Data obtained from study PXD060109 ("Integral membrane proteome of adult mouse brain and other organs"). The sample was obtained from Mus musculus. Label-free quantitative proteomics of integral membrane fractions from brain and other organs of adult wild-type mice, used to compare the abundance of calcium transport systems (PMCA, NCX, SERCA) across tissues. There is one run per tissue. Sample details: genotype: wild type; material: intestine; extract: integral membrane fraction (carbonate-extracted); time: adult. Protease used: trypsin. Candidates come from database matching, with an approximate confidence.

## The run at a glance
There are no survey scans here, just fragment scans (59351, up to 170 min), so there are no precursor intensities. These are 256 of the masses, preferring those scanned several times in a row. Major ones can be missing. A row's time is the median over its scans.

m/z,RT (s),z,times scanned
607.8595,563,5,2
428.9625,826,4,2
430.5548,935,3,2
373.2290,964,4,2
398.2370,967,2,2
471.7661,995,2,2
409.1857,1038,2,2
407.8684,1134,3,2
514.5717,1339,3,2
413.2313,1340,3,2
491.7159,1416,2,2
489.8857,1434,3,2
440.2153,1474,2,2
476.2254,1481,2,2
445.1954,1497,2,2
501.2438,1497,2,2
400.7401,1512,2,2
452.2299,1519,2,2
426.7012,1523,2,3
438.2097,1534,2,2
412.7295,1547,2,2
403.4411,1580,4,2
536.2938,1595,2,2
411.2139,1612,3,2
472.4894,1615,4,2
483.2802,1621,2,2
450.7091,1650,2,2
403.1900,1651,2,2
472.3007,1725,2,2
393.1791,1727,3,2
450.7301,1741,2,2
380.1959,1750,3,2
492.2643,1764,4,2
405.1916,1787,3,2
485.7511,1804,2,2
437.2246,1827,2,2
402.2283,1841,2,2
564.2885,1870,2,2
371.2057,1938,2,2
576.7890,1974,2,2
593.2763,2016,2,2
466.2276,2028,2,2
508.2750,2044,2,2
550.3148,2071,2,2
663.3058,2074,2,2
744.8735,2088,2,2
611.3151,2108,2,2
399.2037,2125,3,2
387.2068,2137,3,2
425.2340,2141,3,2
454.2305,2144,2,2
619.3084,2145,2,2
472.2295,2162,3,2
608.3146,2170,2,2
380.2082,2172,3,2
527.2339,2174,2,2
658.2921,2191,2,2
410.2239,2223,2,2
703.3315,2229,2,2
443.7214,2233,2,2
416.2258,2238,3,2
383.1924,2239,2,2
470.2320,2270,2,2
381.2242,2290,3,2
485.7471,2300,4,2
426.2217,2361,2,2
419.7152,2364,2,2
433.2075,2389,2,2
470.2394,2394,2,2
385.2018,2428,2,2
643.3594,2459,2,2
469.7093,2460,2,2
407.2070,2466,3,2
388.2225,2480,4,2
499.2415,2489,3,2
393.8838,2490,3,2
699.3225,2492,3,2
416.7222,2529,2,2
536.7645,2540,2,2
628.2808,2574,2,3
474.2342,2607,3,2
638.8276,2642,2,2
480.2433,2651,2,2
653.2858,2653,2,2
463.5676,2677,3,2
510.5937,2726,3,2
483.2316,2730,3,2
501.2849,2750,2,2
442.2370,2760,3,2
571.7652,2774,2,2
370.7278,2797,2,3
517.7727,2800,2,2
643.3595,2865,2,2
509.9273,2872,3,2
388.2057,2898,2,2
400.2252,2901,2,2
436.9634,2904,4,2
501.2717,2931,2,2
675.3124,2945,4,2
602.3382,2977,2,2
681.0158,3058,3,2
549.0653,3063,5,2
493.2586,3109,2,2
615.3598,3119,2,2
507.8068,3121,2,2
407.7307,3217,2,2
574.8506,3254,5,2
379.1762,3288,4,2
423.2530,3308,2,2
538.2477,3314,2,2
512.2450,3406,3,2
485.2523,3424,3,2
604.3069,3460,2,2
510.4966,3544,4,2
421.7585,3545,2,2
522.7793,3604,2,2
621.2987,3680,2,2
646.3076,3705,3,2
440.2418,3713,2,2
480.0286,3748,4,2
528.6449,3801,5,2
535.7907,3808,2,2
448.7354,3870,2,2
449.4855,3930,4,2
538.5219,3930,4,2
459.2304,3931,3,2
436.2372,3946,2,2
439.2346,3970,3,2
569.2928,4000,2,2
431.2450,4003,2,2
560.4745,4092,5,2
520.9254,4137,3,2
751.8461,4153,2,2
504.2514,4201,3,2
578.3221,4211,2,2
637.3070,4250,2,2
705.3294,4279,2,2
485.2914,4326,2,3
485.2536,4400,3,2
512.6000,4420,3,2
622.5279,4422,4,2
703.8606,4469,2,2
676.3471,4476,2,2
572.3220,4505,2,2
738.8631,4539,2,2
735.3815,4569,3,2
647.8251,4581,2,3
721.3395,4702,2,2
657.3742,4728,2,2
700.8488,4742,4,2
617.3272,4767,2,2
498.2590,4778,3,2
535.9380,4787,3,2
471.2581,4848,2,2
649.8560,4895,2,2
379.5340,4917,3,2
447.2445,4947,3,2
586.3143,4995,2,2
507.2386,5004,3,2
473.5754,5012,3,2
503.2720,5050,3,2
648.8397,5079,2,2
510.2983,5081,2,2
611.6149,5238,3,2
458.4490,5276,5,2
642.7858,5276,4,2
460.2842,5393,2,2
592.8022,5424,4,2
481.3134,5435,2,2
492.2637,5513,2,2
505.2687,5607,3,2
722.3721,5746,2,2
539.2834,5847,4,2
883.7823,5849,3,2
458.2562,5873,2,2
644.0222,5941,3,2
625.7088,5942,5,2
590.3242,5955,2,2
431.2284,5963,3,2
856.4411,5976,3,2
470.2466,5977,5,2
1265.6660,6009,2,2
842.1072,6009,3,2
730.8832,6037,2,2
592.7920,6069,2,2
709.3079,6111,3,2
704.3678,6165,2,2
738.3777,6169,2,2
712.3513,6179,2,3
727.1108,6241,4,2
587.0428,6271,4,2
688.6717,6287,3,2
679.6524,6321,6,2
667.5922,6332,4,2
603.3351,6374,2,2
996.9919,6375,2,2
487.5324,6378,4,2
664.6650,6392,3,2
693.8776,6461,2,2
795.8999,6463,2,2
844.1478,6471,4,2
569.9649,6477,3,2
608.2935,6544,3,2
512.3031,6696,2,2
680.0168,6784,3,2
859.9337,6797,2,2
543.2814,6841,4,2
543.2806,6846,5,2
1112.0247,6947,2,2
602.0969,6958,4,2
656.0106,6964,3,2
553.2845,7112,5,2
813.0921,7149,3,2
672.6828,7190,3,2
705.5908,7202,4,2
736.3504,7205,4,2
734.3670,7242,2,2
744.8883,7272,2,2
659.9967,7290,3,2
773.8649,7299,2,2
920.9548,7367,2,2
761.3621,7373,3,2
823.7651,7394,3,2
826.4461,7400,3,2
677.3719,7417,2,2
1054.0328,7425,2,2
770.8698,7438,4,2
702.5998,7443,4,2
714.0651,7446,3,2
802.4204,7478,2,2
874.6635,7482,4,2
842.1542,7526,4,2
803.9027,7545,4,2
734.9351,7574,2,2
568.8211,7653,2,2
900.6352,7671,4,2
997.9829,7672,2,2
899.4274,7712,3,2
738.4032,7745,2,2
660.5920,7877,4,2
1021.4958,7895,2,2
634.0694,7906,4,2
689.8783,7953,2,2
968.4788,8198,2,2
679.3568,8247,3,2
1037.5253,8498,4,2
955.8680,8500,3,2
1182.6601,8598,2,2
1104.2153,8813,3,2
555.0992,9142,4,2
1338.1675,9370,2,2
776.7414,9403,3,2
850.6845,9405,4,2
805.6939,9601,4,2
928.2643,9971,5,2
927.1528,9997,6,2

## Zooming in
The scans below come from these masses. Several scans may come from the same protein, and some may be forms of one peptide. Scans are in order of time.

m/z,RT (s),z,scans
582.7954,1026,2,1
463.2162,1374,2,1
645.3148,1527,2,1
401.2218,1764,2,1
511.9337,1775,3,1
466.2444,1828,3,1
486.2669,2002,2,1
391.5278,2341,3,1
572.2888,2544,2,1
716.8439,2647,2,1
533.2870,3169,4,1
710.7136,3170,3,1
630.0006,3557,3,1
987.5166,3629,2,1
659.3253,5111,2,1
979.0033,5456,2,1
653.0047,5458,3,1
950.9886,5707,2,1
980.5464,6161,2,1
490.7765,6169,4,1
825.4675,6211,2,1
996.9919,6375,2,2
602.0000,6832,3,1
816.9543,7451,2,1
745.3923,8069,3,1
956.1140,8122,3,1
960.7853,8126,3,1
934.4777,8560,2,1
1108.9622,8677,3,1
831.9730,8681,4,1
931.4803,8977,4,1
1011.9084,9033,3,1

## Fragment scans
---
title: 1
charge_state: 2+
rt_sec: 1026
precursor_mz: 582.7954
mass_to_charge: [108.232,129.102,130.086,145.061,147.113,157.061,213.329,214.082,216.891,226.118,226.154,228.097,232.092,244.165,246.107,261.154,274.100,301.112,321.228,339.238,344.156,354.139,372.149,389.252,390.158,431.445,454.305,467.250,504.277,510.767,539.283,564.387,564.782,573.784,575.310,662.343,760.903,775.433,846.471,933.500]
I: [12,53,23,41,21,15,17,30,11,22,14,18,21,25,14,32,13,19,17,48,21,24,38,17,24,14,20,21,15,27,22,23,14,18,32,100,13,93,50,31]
Ranking: {"SGSSALSADKNK": "confident"}
Source protein: Angiotensin-converting enzyme 2 (Ace2, Q8R0I0)
Fragment matches: y1-H2O+ = 129.10; y1-NH3+ = 130.09; b2+ = 145.06; y1+ = 147.11; b3-H2O+ = 214.08; int. SSA-H2O = 228.10; b3+ = 232.09; int. SSA = 246.11; y2+ = 261.15; b4-H2O+ = 301.11; b5-H2O+ = 372.15; y3+ = 389.25; b5+ = 390.16; y9++ = 467.25; y4+ = 504.28; y10++ = 510.77; y11++ = 539.28; parent-H2O++ = 573.78; y5+ = 575.31; y6+ = 662.34; y7+ = 775.43; y8+ = 846.47; y9+ = 933.50

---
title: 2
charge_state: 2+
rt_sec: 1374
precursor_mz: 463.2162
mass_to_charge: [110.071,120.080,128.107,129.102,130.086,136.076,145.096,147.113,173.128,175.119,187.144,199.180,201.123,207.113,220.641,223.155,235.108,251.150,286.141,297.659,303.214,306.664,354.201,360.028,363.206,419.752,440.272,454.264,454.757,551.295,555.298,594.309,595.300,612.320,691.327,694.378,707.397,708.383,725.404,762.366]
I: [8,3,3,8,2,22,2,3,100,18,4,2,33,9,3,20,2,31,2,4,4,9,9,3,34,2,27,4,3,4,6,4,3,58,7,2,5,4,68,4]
Ranking: {"YASENVN[+0.9840]K": "doubtful", "YASEN[+0.9840]VNK": "doubtful"}
Source protein: Ras-related protein Rab-1A (Rab1a, P62821) (or a close relative), if the peptide is right
Fragment matches (best match): y1-H2O+ = 129.10; y1-NH3+ = 130.09; immonium Y = 136.08; y1+ = 147.11; a2+ = 207.11; b2+ = 235.11; y6+ = 691.33; y7+ = 762.37

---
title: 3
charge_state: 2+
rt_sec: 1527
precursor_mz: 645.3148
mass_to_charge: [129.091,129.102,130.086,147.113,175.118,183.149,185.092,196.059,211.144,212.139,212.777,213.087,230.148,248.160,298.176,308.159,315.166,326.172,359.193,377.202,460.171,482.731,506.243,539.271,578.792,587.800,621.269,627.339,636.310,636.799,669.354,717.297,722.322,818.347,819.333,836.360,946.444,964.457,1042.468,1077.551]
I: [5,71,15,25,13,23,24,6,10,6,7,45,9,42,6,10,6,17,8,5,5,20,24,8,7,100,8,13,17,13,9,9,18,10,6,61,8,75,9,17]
Ranking: {"DPIKNTDEETK": "confident"}
Source protein: CRS1C-3 (Defa39, Q9D848)
Fragment matches: y1-H2O+ = 129.10; y1-NH3+ = 130.09; y1+ = 147.11; int. PI-CO = 183.15; a2+ = 185.09; int. PI = 211.14; b2+ = 213.09; y2-H2O+ = 230.15; y2+ = 248.16; a3+ = 298.18; b3-H2O+ = 308.16; b3+ = 326.17; y3-H2O+ = 359.19; y3+ = 377.20; y8++ = 482.73; y4+ = 506.24; y9++ = 539.27; y10-H2O++ = 578.79; y10++ = 587.80; y5+ = 621.27; parent-H2O++ = 636.31; parent-NH3++ = 636.80; b6+ = 669.35; y6+ = 722.32; y7-H2O+ = 818.35; y7-NH3+ = 819.33; y7+ = 836.36; y8-H2O+ = 946.44; y8+ = 964.46; b9+ = 1042.47; y9+ = 1077.55

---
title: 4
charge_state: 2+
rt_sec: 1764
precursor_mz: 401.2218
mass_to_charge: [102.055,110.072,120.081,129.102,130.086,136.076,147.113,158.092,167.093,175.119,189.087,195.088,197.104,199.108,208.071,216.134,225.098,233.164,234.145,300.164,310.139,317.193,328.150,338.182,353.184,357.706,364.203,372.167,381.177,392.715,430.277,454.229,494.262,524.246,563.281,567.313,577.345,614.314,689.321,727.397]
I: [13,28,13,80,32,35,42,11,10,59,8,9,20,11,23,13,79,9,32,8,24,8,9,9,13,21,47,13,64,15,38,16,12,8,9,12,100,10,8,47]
Ranking: {"SHFIAAR": "confident"}
Source protein: UDP-N-acetylglucosamine--dolichyl-phosphate N-acetylglucosaminephosphotransferase (Dpagt1, P42867)
Fragment matches: immonium H = 110.07; immonium F = 120.08; y1-NH3+ = 158.09; y1+ = 175.12; a2+ = 197.10; b2+ = 225.10; y3-NH3+ = 300.16; y3+ = 317.19; y6++ = 357.71; b3+ = 372.17; y4+ = 430.28; y5+ = 577.35

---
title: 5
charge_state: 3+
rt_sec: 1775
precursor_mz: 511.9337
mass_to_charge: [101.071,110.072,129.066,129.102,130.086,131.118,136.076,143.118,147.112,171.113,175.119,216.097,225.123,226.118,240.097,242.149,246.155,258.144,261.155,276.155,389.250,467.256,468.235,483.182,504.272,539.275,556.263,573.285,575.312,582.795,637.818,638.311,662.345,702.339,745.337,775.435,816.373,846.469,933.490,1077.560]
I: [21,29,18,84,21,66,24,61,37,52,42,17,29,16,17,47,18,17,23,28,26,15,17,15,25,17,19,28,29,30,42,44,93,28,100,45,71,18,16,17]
Compared with scan 1, this peptide measures about 369.20 Da heavier. Recurring here: that scan's y4+, y5+, y6+, y7+, y8+, y9+, y9++ and y11++.
Ranking: {"LQQSGSSALSADKNK": "confident"}
Source protein: Angiotensin-converting enzyme 2 (Ace2, Q8R0I0)
Fragment matches: immonium Q = 101.07; y1-H2O+ = 129.10; y1-NH3+ = 130.09; y1+ = 147.11; int. QS = 216.10; b2-NH3+ = 225.12; b2+ = 242.15; y2+ = 261.16; y3+ = 389.25; y9++ = 467.26; y4+ = 504.27; y11++ = 539.28; y5+ = 575.31; y12++ = 582.80; y13-H2O++ = 637.82; y13-NH3++ = 638.31; y6+ = 662.35; y14-NH3++ = 702.34; y7+ = 775.44; y8+ = 846.47; y9+ = 933.49; y11+ = 1077.56

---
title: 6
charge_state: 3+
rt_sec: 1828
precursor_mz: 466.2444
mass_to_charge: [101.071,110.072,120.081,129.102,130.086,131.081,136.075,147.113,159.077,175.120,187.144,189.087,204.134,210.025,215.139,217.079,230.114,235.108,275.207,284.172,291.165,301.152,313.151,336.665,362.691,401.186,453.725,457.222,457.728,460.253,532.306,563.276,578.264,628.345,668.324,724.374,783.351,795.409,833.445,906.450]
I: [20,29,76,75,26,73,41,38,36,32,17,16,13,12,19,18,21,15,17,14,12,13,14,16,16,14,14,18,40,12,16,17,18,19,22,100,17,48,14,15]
Ranking: {"SAITTQAPNTQHK": "confident"}
Source protein: CRS1C-3 (Defa39, Q9D848)
Fragment matches: immonium Q = 101.07; immonium H = 110.07; y1-H2O+ = 129.10; y1-NH3+ = 130.09; a2+ = 131.08; y1+ = 147.11; b2+ = 159.08; int. IT-CO = 187.14; int. IT = 215.14; int. TQ = 230.11; y2+ = 284.17; int. TQA = 301.15; int. PNT = 313.15; y6++ = 362.69; y8-NH3++ = 453.73; int. PNTQH = 578.26; y6+ = 724.37; y7+ = 795.41; y8-NH3+ = 906.45

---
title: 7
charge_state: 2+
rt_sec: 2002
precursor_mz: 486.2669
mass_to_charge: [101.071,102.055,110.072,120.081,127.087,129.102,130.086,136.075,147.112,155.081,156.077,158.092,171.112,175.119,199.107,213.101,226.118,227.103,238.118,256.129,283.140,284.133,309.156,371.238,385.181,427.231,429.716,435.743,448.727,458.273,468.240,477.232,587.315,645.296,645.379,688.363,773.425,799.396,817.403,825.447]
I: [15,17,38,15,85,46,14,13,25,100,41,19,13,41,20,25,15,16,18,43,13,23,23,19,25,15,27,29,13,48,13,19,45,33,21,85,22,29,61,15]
Ranking: {"TPQSAAQLR": "confident"}
Source protein: Vacuolar fusion protein MON1 homolog B (Mon1b, Q8BMQ8)
Fragment matches: immonium Q = 101.07; y1-NH3+ = 158.09; a2+ = 171.11; y1+ = 175.12; b2+ = 199.11; b3-H2O+ = 309.16; y8-NH3++ = 427.23; y8++ = 435.74; y7+ = 773.43

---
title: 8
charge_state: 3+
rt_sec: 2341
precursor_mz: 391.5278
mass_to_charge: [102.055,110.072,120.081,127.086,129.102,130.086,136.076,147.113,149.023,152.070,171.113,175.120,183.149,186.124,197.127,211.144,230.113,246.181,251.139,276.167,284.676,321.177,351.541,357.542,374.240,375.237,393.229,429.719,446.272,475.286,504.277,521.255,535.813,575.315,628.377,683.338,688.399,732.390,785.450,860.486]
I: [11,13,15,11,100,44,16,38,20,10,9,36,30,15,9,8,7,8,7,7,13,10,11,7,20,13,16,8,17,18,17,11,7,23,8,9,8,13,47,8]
Ranking: {"QWSHISESAK": "fairly confident"}
Source protein: Peripheral plasma membrane protein CASK (Cask, O70589)
Fragment matches: immonium E = 102.06; immonium H = 110.07; y1-H2O+ = 129.10; y1-NH3+ = 130.09; y1+ = 147.11; y8++ = 429.72; y5+ = 521.26
Further peaks fit a co-eluting peptide: TPIKDAATGAVK/3 at m/z 391.23, with y2+ = 246.18; y4+ = 374.24; y5+ = 475.29; y8+ = 732.39; y9+ = 860.49

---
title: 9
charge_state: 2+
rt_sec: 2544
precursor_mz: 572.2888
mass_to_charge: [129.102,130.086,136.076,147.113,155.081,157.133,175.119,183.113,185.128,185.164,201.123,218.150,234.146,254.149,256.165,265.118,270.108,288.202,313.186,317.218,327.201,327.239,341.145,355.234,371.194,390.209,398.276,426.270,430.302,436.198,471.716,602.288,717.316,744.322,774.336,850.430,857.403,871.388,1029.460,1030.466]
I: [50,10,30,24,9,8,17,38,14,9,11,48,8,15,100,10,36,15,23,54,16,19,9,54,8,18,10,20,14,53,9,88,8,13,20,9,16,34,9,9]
Ranking: {"TGKLEMSYSK": "fairly confident"}
Source protein: UDP-N-acetylglucosamine--dolichyl-phosphate N-acetylglucosaminephosphotransferase (Dpagt1, P42867)
Fragment matches: y1-H2O+ = 129.10; y1-NH3+ = 130.09; immonium Y = 136.08; y1+ = 147.11; y2+ = 234.15; y6+ = 744.32; y7+ = 857.40
Further peaks fit a co-eluting peptide: ISAPGDPDSAGR/2 at m/z 571.77, with y1+ = 175.12; b2+ = 201.12; y4+ = 390.21; y6+ = 602.29; y7+ = 717.32; y8+ = 774.34; y9+ = 871.39; y11+ = 1029.46

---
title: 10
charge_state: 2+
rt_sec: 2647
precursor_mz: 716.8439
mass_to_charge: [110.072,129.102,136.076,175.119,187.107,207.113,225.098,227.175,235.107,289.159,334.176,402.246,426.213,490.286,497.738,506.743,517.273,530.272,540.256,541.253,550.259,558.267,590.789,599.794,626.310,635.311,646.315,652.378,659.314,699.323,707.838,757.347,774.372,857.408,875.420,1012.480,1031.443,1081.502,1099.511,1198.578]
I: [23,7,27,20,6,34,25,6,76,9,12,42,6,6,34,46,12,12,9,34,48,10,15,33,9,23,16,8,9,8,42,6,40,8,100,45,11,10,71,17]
Ranking: {"SFSSDRSYTLNR": "fairly confident"}
Source protein: Ankyrin-3 (Ank3, G5E8K5)
Fragment matches: immonium Y = 136.08; y1+ = 175.12; a2+ = 207.11; b2+ = 235.11; y2+ = 289.16; y3+ = 402.25; y10-H2O++ = 590.79; y10++ = 599.79; parent-H2O++ = 707.84; b9+ = 1031.44; y10+ = 1198.58

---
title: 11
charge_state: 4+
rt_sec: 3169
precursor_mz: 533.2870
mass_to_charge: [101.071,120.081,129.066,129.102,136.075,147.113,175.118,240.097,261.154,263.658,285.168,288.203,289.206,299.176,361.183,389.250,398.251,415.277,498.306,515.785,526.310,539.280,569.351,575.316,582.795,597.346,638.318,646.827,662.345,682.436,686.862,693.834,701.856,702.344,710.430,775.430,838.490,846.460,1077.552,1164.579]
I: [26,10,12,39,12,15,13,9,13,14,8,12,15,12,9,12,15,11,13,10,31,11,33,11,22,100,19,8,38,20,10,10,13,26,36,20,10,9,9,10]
Compared with scan 5, this peptide measures about 596.34 Da heavier. Recurring here: scan 5's y3+, y5+, y6+, y7+, y8+, y11+, y11++ and y12++. Moved by the same mass: that scan's b2+ to 838.49 (b7+ here).
Ranking: {"RQLQALQQSGSSALSADKNK": "confident"}
Source protein: Angiotensin-converting enzyme 2 (Ace2, Q8R0I0)
Fragment matches: immonium Q = 101.07; y1-H2O+ = 129.10; y1+ = 147.11; y2+ = 261.15; b4++ = 263.66; b2+ = 285.17; b5++ = 299.18; y3+ = 389.25; b3+ = 398.25; b4+ = 526.31; y11++ = 539.28; a5+ = 569.35; y5+ = 575.32; y12++ = 582.80; b5+ = 597.35; y13-NH3++ = 638.32; y13++ = 646.83; y6+ = 662.35; a6+ = 682.44; y14-NH3++ = 702.34; b6+ = 710.43; y7+ = 775.43; b7+ = 838.49; y8+ = 846.46; y11+ = 1077.55; y12+ = 1164.58

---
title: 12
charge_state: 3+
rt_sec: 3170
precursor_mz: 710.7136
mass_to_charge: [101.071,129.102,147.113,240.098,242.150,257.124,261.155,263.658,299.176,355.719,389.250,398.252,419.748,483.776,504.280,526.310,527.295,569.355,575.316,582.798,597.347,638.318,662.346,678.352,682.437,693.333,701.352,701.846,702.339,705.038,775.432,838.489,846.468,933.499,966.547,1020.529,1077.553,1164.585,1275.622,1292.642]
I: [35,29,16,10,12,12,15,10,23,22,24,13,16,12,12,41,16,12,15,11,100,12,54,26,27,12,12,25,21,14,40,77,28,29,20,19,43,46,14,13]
Same neutral mass as scan 11, at another charge and at about the same time. Shared peaks include scan 11's y3+, y5+, y6+, y7+, y8+, y11+, y12+ and y12++.
Ranking: {"RQLQALQQSGSSALSADKNK": "confident"}
Source protein: Angiotensin-converting enzyme 2 (Ace2, Q8R0I0)
Fragment matches: immonium Q = 101.07; y1-H2O+ = 129.10; y1+ = 147.11; int. QL = 242.15; int. QQ = 257.12; y2+ = 261.16; b4++ = 263.66; b5++ = 299.18; b6++ = 355.72; y3+ = 389.25; b3+ = 398.25; b7++ = 419.75; b8++ = 483.78; y4+ = 504.28; b4+ = 526.31; b9++ = 527.30; a5+ = 569.36; y5+ = 575.32; y12++ = 582.80; b5+ = 597.35; y13-NH3++ = 638.32; y6+ = 662.35; b13++ = 678.35; y14-H2O++ = 701.85; y14-NH3++ = 702.34; parent-NH3+++ = 705.04; y7+ = 775.43; b7+ = 838.49; y8+ = 846.47; y9+ = 933.50; b8+ = 966.55; y10+ = 1020.53; y11+ = 1077.55; y12+ = 1164.59; y13-NH3+ = 1275.62; y13+ = 1292.64

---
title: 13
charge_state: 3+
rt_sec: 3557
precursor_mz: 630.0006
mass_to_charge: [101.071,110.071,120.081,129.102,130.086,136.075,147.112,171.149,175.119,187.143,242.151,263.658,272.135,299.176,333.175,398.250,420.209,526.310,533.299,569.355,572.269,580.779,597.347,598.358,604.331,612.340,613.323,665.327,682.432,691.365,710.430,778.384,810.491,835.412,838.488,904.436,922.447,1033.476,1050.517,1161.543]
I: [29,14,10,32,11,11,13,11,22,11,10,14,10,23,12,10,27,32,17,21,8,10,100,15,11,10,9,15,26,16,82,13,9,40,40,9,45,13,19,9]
Relative to scan 11, this peptide measures about 242.14 Da lighter. The peaks in common include scan 11's b3+, b4+, b4++, b5+, b5++, b6+, b7+ and y1+. Moved by the same mass: scan 11's y5+ to 333.18 (y3+ here), y6+ to 420.21 (y4+ here), y7+ to 533.30 (y5+ here), y8+ to 604.33 (y6+ here), y11+ to 835.41 (y9+ here).
Ranking: {"RQLQALQQSGSSALSADK": "confident"}
Source protein: Angiotensin-converting enzyme 2 (Ace2, Q8R0I0)
Fragment matches: immonium Q = 101.07; y1-H2O+ = 129.10; y1-NH3+ = 130.09; y1+ = 147.11; int. QL = 242.15; b4++ = 263.66; b5++ = 299.18; y3+ = 333.18; b3+ = 398.25; y4+ = 420.21; b4+ = 526.31; y5+ = 533.30; a5+ = 569.36; y12-H2O++ = 580.78; b5+ = 597.35; y6+ = 604.33; a6+ = 682.43; y7+ = 691.37; b6+ = 710.43; y8+ = 778.38; a7+ = 810.49; y9+ = 835.41; b7+ = 838.49; y10-H2O+ = 904.44; y10+ = 922.45; y11-NH3+ = 1033.48; y11+ = 1050.52; y12-NH3+ = 1161.54

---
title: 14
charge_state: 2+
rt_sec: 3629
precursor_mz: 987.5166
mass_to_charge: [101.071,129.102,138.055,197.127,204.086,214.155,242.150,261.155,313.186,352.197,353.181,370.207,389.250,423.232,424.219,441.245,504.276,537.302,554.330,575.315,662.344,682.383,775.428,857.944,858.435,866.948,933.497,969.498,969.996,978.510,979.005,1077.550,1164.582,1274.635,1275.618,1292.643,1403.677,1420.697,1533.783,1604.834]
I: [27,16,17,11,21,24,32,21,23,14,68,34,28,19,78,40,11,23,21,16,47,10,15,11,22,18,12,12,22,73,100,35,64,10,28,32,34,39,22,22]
Compared with scan 11, the neutral mass is about 156.10 Da lighter. Recurring here: that scan's y2+, y3+, y5+, y6+, y7+, y11+ and y12+. Shifted by that mass: that scan's b3+ to 242.15 (b2+ here), b4+ to 370.21 (b3+ here), b5+ to 441.25 (b4+ here), b6+ to 554.33 (b5+ here), b7+ to 682.38 (b6+ here).
Ranking: {"QLQALQQSGSSALSADKNK": "confident"}
Source protein: Angiotensin-converting enzyme 2 (Ace2, Q8R0I0)
Fragment matches: a1+ = 101.07; y1-H2O+ = 129.10; a2+ = 214.16; b2+ = 242.15; y2+ = 261.16; int. LQA = 313.19; b3-H2O+ = 352.20; b3-NH3+ = 353.18; b3+ = 370.21; y3+ = 389.25; b4-H2O+ = 423.23; b4-NH3+ = 424.22; b4+ = 441.25; y4+ = 504.28; b5-NH3+ = 537.30; b5+ = 554.33; y5+ = 575.32; y6+ = 662.34; b6+ = 682.38; y7+ = 775.43; y17-H2O++ = 857.94; y17-NH3++ = 858.44; y17++ = 866.95; y9+ = 933.50; parent-H2O++ = 978.51; parent-NH3++ = 979.01; y11+ = 1077.55; y12+ = 1164.58; y13-H2O+ = 1274.64; y13-NH3+ = 1275.62; y13+ = 1292.64; y14-NH3+ = 1403.68; y14+ = 1420.70; y15+ = 1533.78; y16+ = 1604.83

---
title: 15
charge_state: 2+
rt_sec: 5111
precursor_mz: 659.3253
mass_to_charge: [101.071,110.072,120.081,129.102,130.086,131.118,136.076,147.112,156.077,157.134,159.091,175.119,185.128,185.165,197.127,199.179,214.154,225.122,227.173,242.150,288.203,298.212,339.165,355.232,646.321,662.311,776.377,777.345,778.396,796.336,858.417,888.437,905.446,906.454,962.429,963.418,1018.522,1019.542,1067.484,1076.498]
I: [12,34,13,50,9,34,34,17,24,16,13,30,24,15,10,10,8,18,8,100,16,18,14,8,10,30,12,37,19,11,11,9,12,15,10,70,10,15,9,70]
Ranking: {"LQIWDTAGEER": "confident"}
Source protein: Ras-related protein Rab-1A (Rab1a, P62821) (or a close relative)
Fragment matches: immonium Q = 101.07; immonium W = 159.09; y1+ = 175.12; a2+ = 214.15; b2-NH3+ = 225.12; b2+ = 242.15; b3+ = 355.23; y6+ = 662.31; y7+ = 777.35; y8+ = 963.42; y9+ = 1076.50

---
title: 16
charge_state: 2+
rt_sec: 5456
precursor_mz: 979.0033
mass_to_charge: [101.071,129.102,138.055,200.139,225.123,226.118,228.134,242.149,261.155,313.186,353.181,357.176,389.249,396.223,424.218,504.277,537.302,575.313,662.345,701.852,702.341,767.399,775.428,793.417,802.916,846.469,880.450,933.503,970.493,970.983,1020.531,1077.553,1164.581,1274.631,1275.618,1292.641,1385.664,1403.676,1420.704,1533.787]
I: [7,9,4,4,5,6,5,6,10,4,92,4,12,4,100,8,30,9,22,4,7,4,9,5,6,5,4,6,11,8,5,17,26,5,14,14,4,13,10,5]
Against scan 14, this peptide measures about 17.03 Da lighter. Shared peaks include that scan's y6+, y7+, y9+, y11+, y12+, y13+, y14+ and y15+. Moved by the same mass: scan 14's b2+ to 225.12, b3+ to 353.18, b4+ to 424.22, b5+ to 537.30.
Ranking: {"[-17.0265]-QLQALQQSGSSALSADKNK": "confident"}
Source protein: Angiotensin-converting enzyme 2 (Ace2, Q8R0I0)
Fragment matches: immonium Q = 101.07; y1-H2O+ = 129.10; b2+ = 225.12; int. LQ = 242.15; y2+ = 261.16; int. LQA = 313.19; b3+ = 353.18; y3+ = 389.25; a4+ = 396.22; b4+ = 424.22; y4+ = 504.28; b5+ = 537.30; y5+ = 575.31; y6+ = 662.35; y14-H2O++ = 701.85; y14-NH3++ = 702.34; y15++ = 767.40; y7+ = 775.43; b7+ = 793.42; y16++ = 802.92; y8+ = 846.47; b8+ = 880.45; y9+ = 933.50; parent-NH3++ = 970.49; y10+ = 1020.53; y11+ = 1077.55; y12+ = 1164.58; y13-H2O+ = 1274.63; y13-NH3+ = 1275.62; y13+ = 1292.64; y14-NH3+ = 1403.68; y14+ = 1420.70; y15+ = 1533.79

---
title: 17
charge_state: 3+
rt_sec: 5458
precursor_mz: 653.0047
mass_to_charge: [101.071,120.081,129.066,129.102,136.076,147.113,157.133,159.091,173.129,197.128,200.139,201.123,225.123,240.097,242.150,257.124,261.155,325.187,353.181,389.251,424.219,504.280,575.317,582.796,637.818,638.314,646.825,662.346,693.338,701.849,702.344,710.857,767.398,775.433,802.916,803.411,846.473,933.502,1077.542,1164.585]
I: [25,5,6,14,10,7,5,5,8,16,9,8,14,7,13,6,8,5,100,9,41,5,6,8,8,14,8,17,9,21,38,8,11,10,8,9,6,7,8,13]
The same neutral mass as scan 16, in a different charge state and at about the same time. Shared peaks include that scan's y5+, y6+, y7+, y8+, y9+, y12+, y15++ and y16++.
Ranking: {"[-17.0265]-QLQALQQSGSSALSADKNK": "confident"}
Source protein: Angiotensin-converting enzyme 2 (Ace2, Q8R0I0)
Fragment matches: immonium Q = 101.07; y1-H2O+ = 129.10; y1+ = 147.11; int. LS-CO = 173.13; a2+ = 197.13; int. LS = 201.12; b2+ = 225.12; int. LQ = 242.15; int. QQ = 257.12; y2+ = 261.16; a3+ = 325.19; b3+ = 353.18; y3+ = 389.25; b4+ = 424.22; y4+ = 504.28; y5+ = 575.32; y12++ = 582.80; y13-H2O++ = 637.82; y13-NH3++ = 638.31; y13++ = 646.83; y6+ = 662.35; y14-H2O++ = 701.85; y14-NH3++ = 702.34; y14++ = 710.86; y15++ = 767.40; y7+ = 775.43; y16++ = 802.92; y16++ iso1 = 803.41; y8+ = 846.47; y9+ = 933.50; y12+ = 1164.59

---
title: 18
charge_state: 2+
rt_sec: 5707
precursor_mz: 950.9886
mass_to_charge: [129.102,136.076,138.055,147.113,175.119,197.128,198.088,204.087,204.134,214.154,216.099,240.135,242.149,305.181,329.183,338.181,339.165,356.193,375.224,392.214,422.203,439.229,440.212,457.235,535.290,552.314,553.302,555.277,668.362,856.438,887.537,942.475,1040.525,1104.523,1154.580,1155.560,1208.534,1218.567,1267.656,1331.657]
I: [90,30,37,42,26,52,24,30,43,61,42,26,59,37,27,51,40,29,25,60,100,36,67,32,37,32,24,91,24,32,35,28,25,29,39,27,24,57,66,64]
Ranking: {"QLNTILNTM[+15.9949]STIYSTGK": "confident"}
Source protein: Angiotensin-converting enzyme 2 (Ace2, Q8R0I0)
Fragment matches: y1-H2O+ = 129.10; immonium Y = 136.08; y1+ = 147.11; int. NT-H2O = 198.09; y2+ = 204.13; a2+ = 214.15; int. NT = 216.10; b2+ = 242.15; y3+ = 305.18; int. LNT = 329.18; b3-H2O+ = 338.18; b3-NH3+ = 339.17; b3+ = 356.19; y4+ = 392.21; b4-H2O+ = 439.23; b4-NH3+ = 440.21; b4+ = 457.24; b5-H2O+ = 552.31; b5-NH3+ = 553.30; y5+ = 555.28; y6+ = 668.36; y8+ = 856.44; parent-NH3++ = 942.48; y10-CH4SO+ = 1040.53; y10+ = 1104.52; y11+ = 1218.57; y12-CH4SO+ = 1267.66; y12+ = 1331.66

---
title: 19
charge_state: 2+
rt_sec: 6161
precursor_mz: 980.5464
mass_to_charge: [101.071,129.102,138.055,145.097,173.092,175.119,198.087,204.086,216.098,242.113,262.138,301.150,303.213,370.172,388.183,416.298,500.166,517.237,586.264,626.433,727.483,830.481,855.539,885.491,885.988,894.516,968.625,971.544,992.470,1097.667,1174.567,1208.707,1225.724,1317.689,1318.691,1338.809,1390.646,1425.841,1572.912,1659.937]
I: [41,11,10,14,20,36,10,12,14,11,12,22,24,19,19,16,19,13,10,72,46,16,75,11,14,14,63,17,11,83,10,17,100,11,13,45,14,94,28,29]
Ranking: {"TAQSFSLQEIQTPIIKR": "confident"}
Source protein: Angiotensin-converting enzyme 2 (Ace2, Q8R0I0)
Fragment matches: immonium Q = 101.07; a2+ = 145.10; b2+ = 173.09; y1+ = 175.12; int. QS-H2O = 198.09; int. QS = 216.10; b3+ = 301.15; y2+ = 303.21; b4-H2O+ = 370.17; b4+ = 388.18; y3+ = 416.30; b5-H2O+ = 517.24; y5+ = 626.43; y6+ = 727.48; y14++ = 830.48; y7+ = 855.54; y15-H2O++ = 885.49; y15-NH3++ = 885.99; y8+ = 968.63; parent-H2O++ = 971.54; b9+ = 992.47; y9+ = 1097.67; y10-NH3+ = 1208.71; y10+ = 1225.72; y11+ = 1338.81; y12+ = 1425.84; y13+ = 1572.91; y14+ = 1659.94

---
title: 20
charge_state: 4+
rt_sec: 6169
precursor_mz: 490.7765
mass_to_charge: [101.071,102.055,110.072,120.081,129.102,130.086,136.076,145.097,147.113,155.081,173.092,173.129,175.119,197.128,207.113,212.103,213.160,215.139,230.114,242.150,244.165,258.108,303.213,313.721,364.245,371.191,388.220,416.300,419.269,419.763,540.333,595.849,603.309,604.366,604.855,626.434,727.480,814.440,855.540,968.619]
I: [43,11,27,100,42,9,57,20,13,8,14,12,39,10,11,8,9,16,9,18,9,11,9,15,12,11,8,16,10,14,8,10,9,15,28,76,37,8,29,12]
Same neutral mass as scan 19, in a different charge state and at about the same time. The peaks in common include scan 19's b2+, y1+, y2+, y3+, y5+, y6+, y7+ and y8+.
Ranking: {"TAQSFSLQEIQTPIIKR": "confident"}
Source protein: Angiotensin-converting enzyme 2 (Ace2, Q8R0I0)
Fragment matches: immonium Q = 101.07; immonium E = 102.06; immonium F = 120.08; a2+ = 145.10; b2-H2O+ = 155.08; b2+ = 173.09; y1+ = 175.12; int. QT-H2O = 212.10; int. QT = 230.11; int. LQ = 242.15; int. QE = 258.11; y2+ = 303.21; y5++ = 313.72; y6++ = 364.25; int. LQE = 371.19; y3+ = 416.30; y7-H2O++ = 419.27; y7-NH3++ = 419.76; y9-H2O++ = 540.33; y10-H2O++ = 604.37; y10-NH3++ = 604.86; y5+ = 626.43; y6+ = 727.48; y7+ = 855.54; y8+ = 968.62

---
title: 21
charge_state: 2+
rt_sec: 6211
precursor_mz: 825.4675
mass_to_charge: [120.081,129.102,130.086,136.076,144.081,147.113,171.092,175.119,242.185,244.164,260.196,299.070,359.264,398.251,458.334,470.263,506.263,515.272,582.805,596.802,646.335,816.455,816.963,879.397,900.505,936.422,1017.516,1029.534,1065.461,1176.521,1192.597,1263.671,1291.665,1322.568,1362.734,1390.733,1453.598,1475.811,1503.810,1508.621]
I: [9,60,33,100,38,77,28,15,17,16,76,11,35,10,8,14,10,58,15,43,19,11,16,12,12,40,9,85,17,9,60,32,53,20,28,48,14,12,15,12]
Ranking: {"QLRPLYEEYVVLK": "confident"}
Source protein: Angiotensin-converting enzyme 2 (Ace2, Q8R0I0)
Fragment matches: y1-H2O+ = 129.10; y1-NH3+ = 130.09; immonium Y = 136.08; y1+ = 147.11; y2-H2O+ = 242.19; y2+ = 260.20; y3+ = 359.26; b3+ = 398.25; y4+ = 458.33; b8-H2O++ = 506.26; b8++ = 515.27; b9++ = 596.80; b10++ = 646.34; parent-H2O++ = 816.46; parent-H2O++ iso1 = 816.96; b8+ = 1029.53; b9+ = 1192.60; a10+ = 1263.67; b10+ = 1291.67; a11+ = 1362.73; b11+ = 1390.73; b12+ = 1503.81

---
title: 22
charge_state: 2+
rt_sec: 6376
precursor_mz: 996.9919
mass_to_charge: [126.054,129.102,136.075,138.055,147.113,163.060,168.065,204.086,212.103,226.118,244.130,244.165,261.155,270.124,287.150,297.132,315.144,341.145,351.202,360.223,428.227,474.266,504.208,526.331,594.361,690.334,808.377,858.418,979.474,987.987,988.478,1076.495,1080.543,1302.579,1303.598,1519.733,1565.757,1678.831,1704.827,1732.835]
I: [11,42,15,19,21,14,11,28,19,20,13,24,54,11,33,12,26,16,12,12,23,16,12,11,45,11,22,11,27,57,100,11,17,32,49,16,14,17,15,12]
Ranking: {"QWLQEIDRYASENVNK": "confident"}
Source protein: Ras-related protein Rab-1A (Rab1a, P62821) (or a close relative)
Fragment matches: y1-H2O+ = 129.10; immonium Y = 136.08; y1+ = 147.11; y2-NH3+ = 244.13; y2+ = 261.16; a2+ = 287.15; b2-H2O+ = 297.13; b2+ = 315.14; y3+ = 360.22; b3+ = 428.23; y4+ = 474.27; y6+ = 690.33; b13-H2O++ = 808.38; b14-NH3++ = 858.42; parent-H2O++ = 987.99; parent-NH3++ = 988.48; y9+ = 1080.54; b12+ = 1519.73; y13+ = 1565.76; y14+ = 1678.83; a14+ = 1704.83; b14+ = 1732.84

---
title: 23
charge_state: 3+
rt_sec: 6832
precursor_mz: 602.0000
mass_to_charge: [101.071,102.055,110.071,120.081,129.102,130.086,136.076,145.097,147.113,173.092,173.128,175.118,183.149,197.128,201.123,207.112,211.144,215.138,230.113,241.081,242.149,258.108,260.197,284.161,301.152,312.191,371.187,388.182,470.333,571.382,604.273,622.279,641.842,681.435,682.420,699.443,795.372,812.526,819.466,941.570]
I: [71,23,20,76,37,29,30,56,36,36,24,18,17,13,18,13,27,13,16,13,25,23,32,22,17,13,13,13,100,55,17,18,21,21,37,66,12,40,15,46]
Relative to scan 20, this peptide measures about 156.10 Da lighter. Recurring here: scan 20's b2+. Moved by the same mass: scan 20's y2+ to 147.11 (y1+ here), y3+ to 260.20 (y2+ here), y5+ to 470.33 (y4+ here), y6+ to 571.38 (y5+ here), y7+ to 699.44 (y6+ here).
Ranking: {"TAQSFSLQEIQTPIIK": "confident"}
Source protein: Angiotensin-converting enzyme 2 (Ace2, Q8R0I0)
Fragment matches: immonium Q = 101.07; immonium E = 102.06; immonium F = 120.08; y1-H2O+ = 129.10; y1-NH3+ = 130.09; a2+ = 145.10; y1+ = 147.11; b2+ = 173.09; int. SL-CO = 173.13; int. PI-CO = 183.15; int. SL = 201.12; int. PI = 211.14; int. QT = 230.11; int. LQ = 242.15; int. QE = 258.11; y2+ = 260.20; b3+ = 301.15; int. TPI = 312.19; b4+ = 388.18; y4+ = 470.33; y5+ = 571.38; b6-H2O+ = 604.27; b6+ = 622.28; y6-H2O+ = 681.44; y6-NH3+ = 682.42; y6+ = 699.44; y7+ = 812.53; y8+ = 941.57

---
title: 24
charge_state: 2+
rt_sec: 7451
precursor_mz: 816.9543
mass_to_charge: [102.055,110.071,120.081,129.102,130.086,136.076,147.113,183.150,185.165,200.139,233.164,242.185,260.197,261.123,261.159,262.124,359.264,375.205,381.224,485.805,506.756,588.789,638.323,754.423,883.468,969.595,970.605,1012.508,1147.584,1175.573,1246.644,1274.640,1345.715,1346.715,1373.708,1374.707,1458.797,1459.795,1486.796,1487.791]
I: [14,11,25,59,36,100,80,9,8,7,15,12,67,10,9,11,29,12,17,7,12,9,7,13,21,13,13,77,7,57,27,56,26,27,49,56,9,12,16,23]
Relative to scan 21, this peptide measures about 17.03 Da lighter. The peaks in common include scan 21's y1+, y2+ and y3+. Moved by the same mass, divided by the ion's charge: scan 21's b3+ to 381.22, b8+ to 1012.51, b8++ to 506.76, b9+ to 1175.57, b10+ to 1274.64.
Ranking: {"[-17.0265]-QLRPLYEEYVVLK": "confident"}
Source protein: Angiotensin-converting enzyme 2 (Ace2, Q8R0I0)
Fragment matches: immonium E = 102.06; y1-H2O+ = 129.10; y1-NH3+ = 130.09; immonium Y = 136.08; y1+ = 147.11; y2-H2O+ = 242.19; y2+ = 260.20; y3+ = 359.26; b3+ = 381.22; b8++ = 506.76; b6+ = 754.42; b7+ = 883.47; b8+ = 1012.51; a9+ = 1147.58; b9+ = 1175.57; a10+ = 1246.64; b10+ = 1274.64; a11+ = 1345.72; a11+ iso1 = 1346.72; b11+ = 1373.71; b11+ iso1 = 1374.71; a12+ = 1458.80; a12+ iso1 = 1459.80; b12+ = 1486.80; b12+ iso1 = 1487.79

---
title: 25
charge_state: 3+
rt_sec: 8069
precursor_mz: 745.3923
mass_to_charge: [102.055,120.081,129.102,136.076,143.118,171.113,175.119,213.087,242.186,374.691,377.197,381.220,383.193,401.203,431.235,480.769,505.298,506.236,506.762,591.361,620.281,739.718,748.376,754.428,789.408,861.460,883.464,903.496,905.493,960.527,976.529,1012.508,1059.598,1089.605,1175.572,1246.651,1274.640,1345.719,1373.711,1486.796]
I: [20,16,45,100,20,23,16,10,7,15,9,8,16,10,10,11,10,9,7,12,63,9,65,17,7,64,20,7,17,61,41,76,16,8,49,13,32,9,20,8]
Against scan 24, the neutral mass is about 601.26 Da heavier. Recurring here: that scan's b6+, b7+, b8+, b8++, b9+, b10+, b11+ and b12+. Shifted by that mass: scan 24's y1+ to 748.38 (y6+ here), y2+ to 861.46 (y7+ here), y3+ to 960.53 (y8+ here).
Ranking: {"[-17.0265]-QLRPLYEEYVVLKNEMAR": "confident"}
Source protein: Angiotensin-converting enzyme 2 (Ace2, Q8R0I0)
Fragment matches: immonium E = 102.06; immonium Y = 136.08; y1+ = 175.12; int. LK = 242.19; y6++ = 374.69; y3+ = 377.20; b3+ = 381.22; y7++ = 431.24; y8++ = 480.77; y4+ = 506.24; b8++ = 506.76; b5+ = 591.36; y5+ = 620.28; parent-NH3+++ = 739.72; y6+ = 748.38; b6+ = 754.43; y7+ = 861.46; b7+ = 883.46; y8+ = 960.53; b8+ = 1012.51; y9+ = 1059.60; b9+ = 1175.57; a10+ = 1246.65; b10+ = 1274.64; a11+ = 1345.72; b11+ = 1373.71; b12+ = 1486.80

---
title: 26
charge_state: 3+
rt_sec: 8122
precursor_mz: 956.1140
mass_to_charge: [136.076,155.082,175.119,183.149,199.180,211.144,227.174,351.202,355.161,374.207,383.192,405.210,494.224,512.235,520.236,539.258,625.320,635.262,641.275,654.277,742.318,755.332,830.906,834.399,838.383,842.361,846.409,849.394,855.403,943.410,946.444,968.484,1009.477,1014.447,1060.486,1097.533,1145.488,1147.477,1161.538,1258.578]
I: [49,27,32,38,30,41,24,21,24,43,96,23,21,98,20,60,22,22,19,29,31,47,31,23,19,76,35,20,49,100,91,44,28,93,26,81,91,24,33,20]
Ranking: {"NPQEC[+57.0215]LLLEPGLDEIMATSTDYNSR": "confident"}
Source protein: Angiotensin-converting enzyme 2 (Ace2, Q8R0I0)
Fragment matches: immonium Y = 136.08; int. PG = 155.08; y1+ = 175.12; int. LL-CO = 199.18; int. LL = 227.17; int. PQE = 355.16; int. PGLD = 383.19; int. PGLDE = 512.24; y4+ = 539.26; int. PGLDEI = 625.32; y5+ = 654.28; b6+ = 742.32; y6+ = 755.33; b7-NH3+ = 838.38; y7+ = 842.36; b7+ = 855.40; y8+ = 943.41; b8+ = 968.48; y9+ = 1014.45; b9+ = 1097.53; y10+ = 1145.49; y11+ = 1258.58

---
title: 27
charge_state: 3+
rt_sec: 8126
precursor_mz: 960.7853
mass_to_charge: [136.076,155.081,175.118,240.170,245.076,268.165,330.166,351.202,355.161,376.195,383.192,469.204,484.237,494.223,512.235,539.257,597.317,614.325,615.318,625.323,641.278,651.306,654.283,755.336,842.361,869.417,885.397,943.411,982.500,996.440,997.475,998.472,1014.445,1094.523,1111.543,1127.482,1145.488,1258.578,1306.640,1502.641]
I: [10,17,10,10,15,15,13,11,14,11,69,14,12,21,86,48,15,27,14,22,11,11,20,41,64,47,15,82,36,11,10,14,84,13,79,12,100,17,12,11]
Relative to scan 26, the neutral mass is about 14.01 Da heavier. Shared peaks include scan 26's y4+, y5+, y6+, y7+, y8+, y9+, y10+ and y11+. Shifted by that mass: scan 26's b7+ to 869.42, b8+ to 982.50, b9+ to 1111.54.
Ranking: {"NPQEC[+71.0371]LLLEPGLDEIMATSTDYNSR": "leaning"}
Source protein: Angiotensin-converting enzyme 2 (Ace2, Q8R0I0), if the peptide is right
Fragment matches: immonium Y = 136.08; int. PG = 155.08; y1+ = 175.12; int. DE = 245.08; int. PGL = 268.17; int. PQE = 355.16; y3+ = 376.20; int. PGLD = 383.19; b4+ = 469.20; int. PGLDE = 512.24; y4+ = 539.26; y5+ = 654.28; y6+ = 755.34; y7+ = 842.36; b7+ = 869.42; y16++ = 885.40; y8+ = 943.41; b8+ = 982.50; y9-H2O+ = 996.44; y9+ = 1014.45; b9-NH3+ = 1094.52; b9+ = 1111.54; y10-H2O+ = 1127.48; y10+ = 1145.49; y11+ = 1258.58; y13+ = 1502.64

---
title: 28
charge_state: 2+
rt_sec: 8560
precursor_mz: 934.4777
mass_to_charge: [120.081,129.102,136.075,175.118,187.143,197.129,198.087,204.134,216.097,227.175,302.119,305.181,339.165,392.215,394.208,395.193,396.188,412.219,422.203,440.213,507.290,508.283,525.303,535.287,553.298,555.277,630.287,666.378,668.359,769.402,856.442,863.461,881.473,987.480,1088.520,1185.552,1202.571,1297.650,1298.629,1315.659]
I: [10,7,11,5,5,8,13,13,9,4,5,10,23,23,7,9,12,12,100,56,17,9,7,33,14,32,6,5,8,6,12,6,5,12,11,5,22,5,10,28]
Compared with scan 18, the neutral mass is about 33.02 Da lighter. The peaks in common include scan 18's y2+, y3+, y4+, y5+, y6+ and y8+.
Ranking: {"[-17.0265]-QLNTILNTMSTIYSTGK": "confident"}
Source protein: Angiotensin-converting enzyme 2 (Ace2, Q8R0I0)
Fragment matches: y1-H2O+ = 129.10; immonium Y = 136.08; a2+ = 197.13; int. NT-H2O = 198.09; y2+ = 204.13; int. NT = 216.10; int. IL = 227.18; y3+ = 305.18; b3+ = 339.17; y4+ = 392.22; a4+ = 412.22; b4-H2O+ = 422.20; b4+ = 440.21; a5+ = 525.30; b5-H2O+ = 535.29; b5+ = 553.30; y5+ = 555.28; b6+ = 666.38; y6+ = 668.36; y7+ = 769.40; y8+ = 856.44; b8-H2O+ = 863.46; b8+ = 881.47; y9+ = 987.48; y10+ = 1088.52; y11-NH3+ = 1185.55; y11+ = 1202.57; y12-H2O+ = 1297.65; y12-NH3+ = 1298.63; y12+ = 1315.66

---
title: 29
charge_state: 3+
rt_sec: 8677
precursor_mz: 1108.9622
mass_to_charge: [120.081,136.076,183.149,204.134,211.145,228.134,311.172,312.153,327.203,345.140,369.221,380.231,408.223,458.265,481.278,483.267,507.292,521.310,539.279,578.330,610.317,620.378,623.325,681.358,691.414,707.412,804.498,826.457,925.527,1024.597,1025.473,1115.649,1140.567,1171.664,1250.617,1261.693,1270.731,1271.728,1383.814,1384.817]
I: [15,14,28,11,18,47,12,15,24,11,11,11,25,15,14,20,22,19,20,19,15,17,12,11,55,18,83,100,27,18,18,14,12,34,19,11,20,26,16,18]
Ranking: {"LPPNVVAIPDVVQAATGADILVFVVPHQFIGK": "fairly confident"}
Source protein: Glycerol-3-phosphate dehydrogenase [NAD(+)], cytoplasmic (Gpd1, P13707)
Fragment matches: immonium F = 120.08; a2+ = 183.15; y2+ = 204.13; b2+ = 211.15; int. VQ = 228.13; int. PNV = 311.17; int. VVQ = 327.20; int. TGAD = 345.14; int. PPNV = 408.22; int. PNVVA = 481.28; int. PPNVV = 507.29; b5+ = 521.31; int. PDVVQ = 539.28; int. PPNVVA = 578.33; int. PDVVQA = 610.32; b6+ = 620.38; b7+ = 691.41; b8+ = 804.50; y7+ = 826.46; y8+ = 925.53; y9+ = 1024.60; b11+ = 1115.65; y10+ = 1171.66; y11+ = 1270.73; y11+ iso1 = 1271.73; y12+ = 1383.81; y12+ iso1 = 1384.82

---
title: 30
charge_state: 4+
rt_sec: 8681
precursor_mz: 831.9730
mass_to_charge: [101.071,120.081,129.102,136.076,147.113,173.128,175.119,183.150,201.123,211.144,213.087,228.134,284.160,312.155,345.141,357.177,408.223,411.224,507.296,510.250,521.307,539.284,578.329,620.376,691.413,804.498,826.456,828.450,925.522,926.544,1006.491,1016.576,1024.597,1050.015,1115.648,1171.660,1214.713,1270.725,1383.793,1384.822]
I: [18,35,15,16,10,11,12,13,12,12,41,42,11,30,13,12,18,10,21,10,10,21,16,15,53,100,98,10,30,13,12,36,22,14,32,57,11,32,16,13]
The same neutral mass as scan 29, in a different charge state and at about the same time. The peaks in common include that scan's b7+, b8+, b11+, y7+, y8+, y9+, y10+ and y11+.
Ranking: {"LPPNVVAIPDVVQAATGADILVFVVPHQFIGK": "fairly confident"}
Source protein: Glycerol-3-phosphate dehydrogenase [NAD(+)], cytoplasmic (Gpd1, P13707)
Fragment matches: immonium Q = 101.07; immonium F = 120.08; y1-H2O+ = 129.10; y1+ = 147.11; a2+ = 183.15; b2+ = 211.14; int. PD = 213.09; int. VQ = 228.13; int. PDV = 312.16; int. TGAD = 345.14; int. GADI = 357.18; int. PPNV = 408.22; int. PDVV = 411.22; int. PPNVV = 507.30; b5+ = 521.31; int. PDVVQ = 539.28; int. PPNVVA = 578.33; b6+ = 620.38; b7+ = 691.41; b8+ = 804.50; y7+ = 826.46; y8+ = 925.52; b10+ = 1016.58; y9+ = 1024.60; b11+ = 1115.65; y10+ = 1171.66; b12+ = 1214.71; y11+ = 1270.73

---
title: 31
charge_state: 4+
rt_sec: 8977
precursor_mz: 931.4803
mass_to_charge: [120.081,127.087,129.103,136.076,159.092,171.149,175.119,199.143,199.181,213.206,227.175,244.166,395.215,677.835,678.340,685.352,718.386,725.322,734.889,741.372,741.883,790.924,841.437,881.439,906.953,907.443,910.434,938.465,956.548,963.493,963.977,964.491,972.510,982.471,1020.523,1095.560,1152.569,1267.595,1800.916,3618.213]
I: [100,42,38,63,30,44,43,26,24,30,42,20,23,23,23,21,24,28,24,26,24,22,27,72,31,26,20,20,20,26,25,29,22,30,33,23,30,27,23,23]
Ranking: unidentified

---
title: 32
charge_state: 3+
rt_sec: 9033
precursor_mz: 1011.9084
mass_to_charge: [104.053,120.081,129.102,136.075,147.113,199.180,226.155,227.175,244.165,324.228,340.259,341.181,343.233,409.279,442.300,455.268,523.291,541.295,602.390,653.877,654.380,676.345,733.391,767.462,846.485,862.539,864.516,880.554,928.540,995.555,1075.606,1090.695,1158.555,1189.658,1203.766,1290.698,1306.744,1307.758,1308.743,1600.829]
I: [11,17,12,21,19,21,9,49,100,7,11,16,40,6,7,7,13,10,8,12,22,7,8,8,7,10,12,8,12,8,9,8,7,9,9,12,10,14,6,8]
Ranking: {"LLLPTAASLPLLMVYFTNFGNTTIVVPK": "confident"}
Source protein: UDP-N-acetylglucosamine--dolichyl-phosphate N-acetylglucosaminephosphotransferase (Dpagt1, P42867)
Fragment matches: immonium M = 104.05; immonium F = 120.08; y1-H2O+ = 129.10; immonium Y = 136.08; y1+ = 147.11; a2+ = 199.18; y2-H2O+ = 226.16; b2+ = 227.18; y2+ = 244.17; int. LLP = 324.23; b3+ = 340.26; int. PTAA = 341.18; y3+ = 343.23; int. IVVP = 409.28; y4+ = 442.30; int. PLLM = 455.27; int. PTAASL = 541.30; b8+ = 767.46; b9-H2O+ = 862.54; b9+ = 880.55; y9+ = 928.54; y10+ = 1075.61; b11+ = 1090.70; y11+ = 1189.66; b12+ = 1203.77; y12+ = 1290.70; y14+ = 1600.83

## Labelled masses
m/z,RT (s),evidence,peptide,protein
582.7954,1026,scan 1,SGSSALSADKNK,Ace2
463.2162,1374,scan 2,YASENVN[+0.9840]K (only a guess),"Rab1a (or a close relative), if the peptide is right"
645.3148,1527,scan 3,DPIKNTDEETK,Defa39
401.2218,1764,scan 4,SHFIAAR,Dpagt1
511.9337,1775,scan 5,LQQSGSSALSADKNK,Ace2
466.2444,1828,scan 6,SAITTQAPNTQHK,Defa39
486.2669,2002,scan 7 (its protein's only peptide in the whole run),TPQSAAQLR,Mon1b (rests on one peptide)
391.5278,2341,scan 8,QWSHISESAK,Cask
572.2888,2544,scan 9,TGKLEMSYSK,Dpagt1
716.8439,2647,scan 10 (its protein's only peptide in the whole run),SFSSDRSYTLNR,Ank3 (rests on one peptide)
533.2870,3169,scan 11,RQLQALQQSGSSALSADKNK,Ace2
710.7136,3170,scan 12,RQLQALQQSGSSALSADKNK,Ace2
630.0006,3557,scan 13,RQLQALQQSGSSALSADK,Ace2
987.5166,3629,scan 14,QLQALQQSGSSALSADKNK,Ace2
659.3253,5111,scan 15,LQIWDTAGEER,Rab1a (or a close relative)
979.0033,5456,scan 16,[-17.0265]-QLQALQQSGSSALSADKNK,Ace2
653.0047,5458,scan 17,[-17.0265]-QLQALQQSGSSALSADKNK,Ace2
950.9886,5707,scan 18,QLNTILNTM[+15.9949]STIYSTGK,Ace2
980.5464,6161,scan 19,TAQSFSLQEIQTPIIKR,Ace2
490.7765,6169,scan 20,TAQSFSLQEIQTPIIKR,Ace2
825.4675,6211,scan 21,QLRPLYEEYVVLK,Ace2
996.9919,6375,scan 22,QWLQEIDRYASENVNK,Rab1a (or a close relative)
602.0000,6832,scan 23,TAQSFSLQEIQTPIIK,Ace2
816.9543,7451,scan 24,[-17.0265]-QLRPLYEEYVVLK,Ace2
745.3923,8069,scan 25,[-17.0265]-QLRPLYEEYVVLKNEMAR,Ace2
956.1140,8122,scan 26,NPQEC[+57.0215]LLLEPGLDEIMATSTDYNSR,Ace2
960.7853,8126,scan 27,NPQEC[+71.0371]LLLEPGLDEIMATSTDYNSR (uncertain),"Ace2, if the peptide is right"
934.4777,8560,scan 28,[-17.0265]-QLNTILNTMSTIYSTGK,Ace2
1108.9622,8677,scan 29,LPPNVVAIPDVVQAATGADILVFVVPHQFIGK,Gpd1
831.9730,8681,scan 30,LPPNVVAIPDVVQAATGADILVFVVPHQFIGK,Gpd1
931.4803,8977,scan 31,no label,-
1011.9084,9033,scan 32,LLLPTAASLPLLMVYFTNFGNTTIVVPK,Dpagt1

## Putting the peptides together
- Scans 1, 5, 11, 12, 13, 14, 16, 17, 18, 19, 20, 21, 23, 24, 25, 26 and 28: 11 peptides of Angiotensin-converting enzyme 2 (Ace2, Q8R0I0). These scans cover residues 79-131, 137-161 and 175-192 of its 805 residues. Scan 27 may belong here too.
- Scans 3 and 6: 2 peptides of CRS1C-3 (Defa39, Q9D848). These scans cover residues 20-30 and 102-114 of its 116 residues.
- Scans 4, 9 and 32: 3 peptides of UDP-N-acetylglucosamine--dolichyl-phosphate N-acetylglucosaminephosphotransferase (Dpagt1, P42867). These scans cover residues 36-42, 128-155 and 313-322 of its 410 residues.
- Scans 15 and 22: 2 peptides of Ras-related protein Rab-1A (Rab1a, P62821). These scans cover residues 62-72 and 104-119 of its 205 residues. Each could also come from a close relative. Scan 2 may belong here too.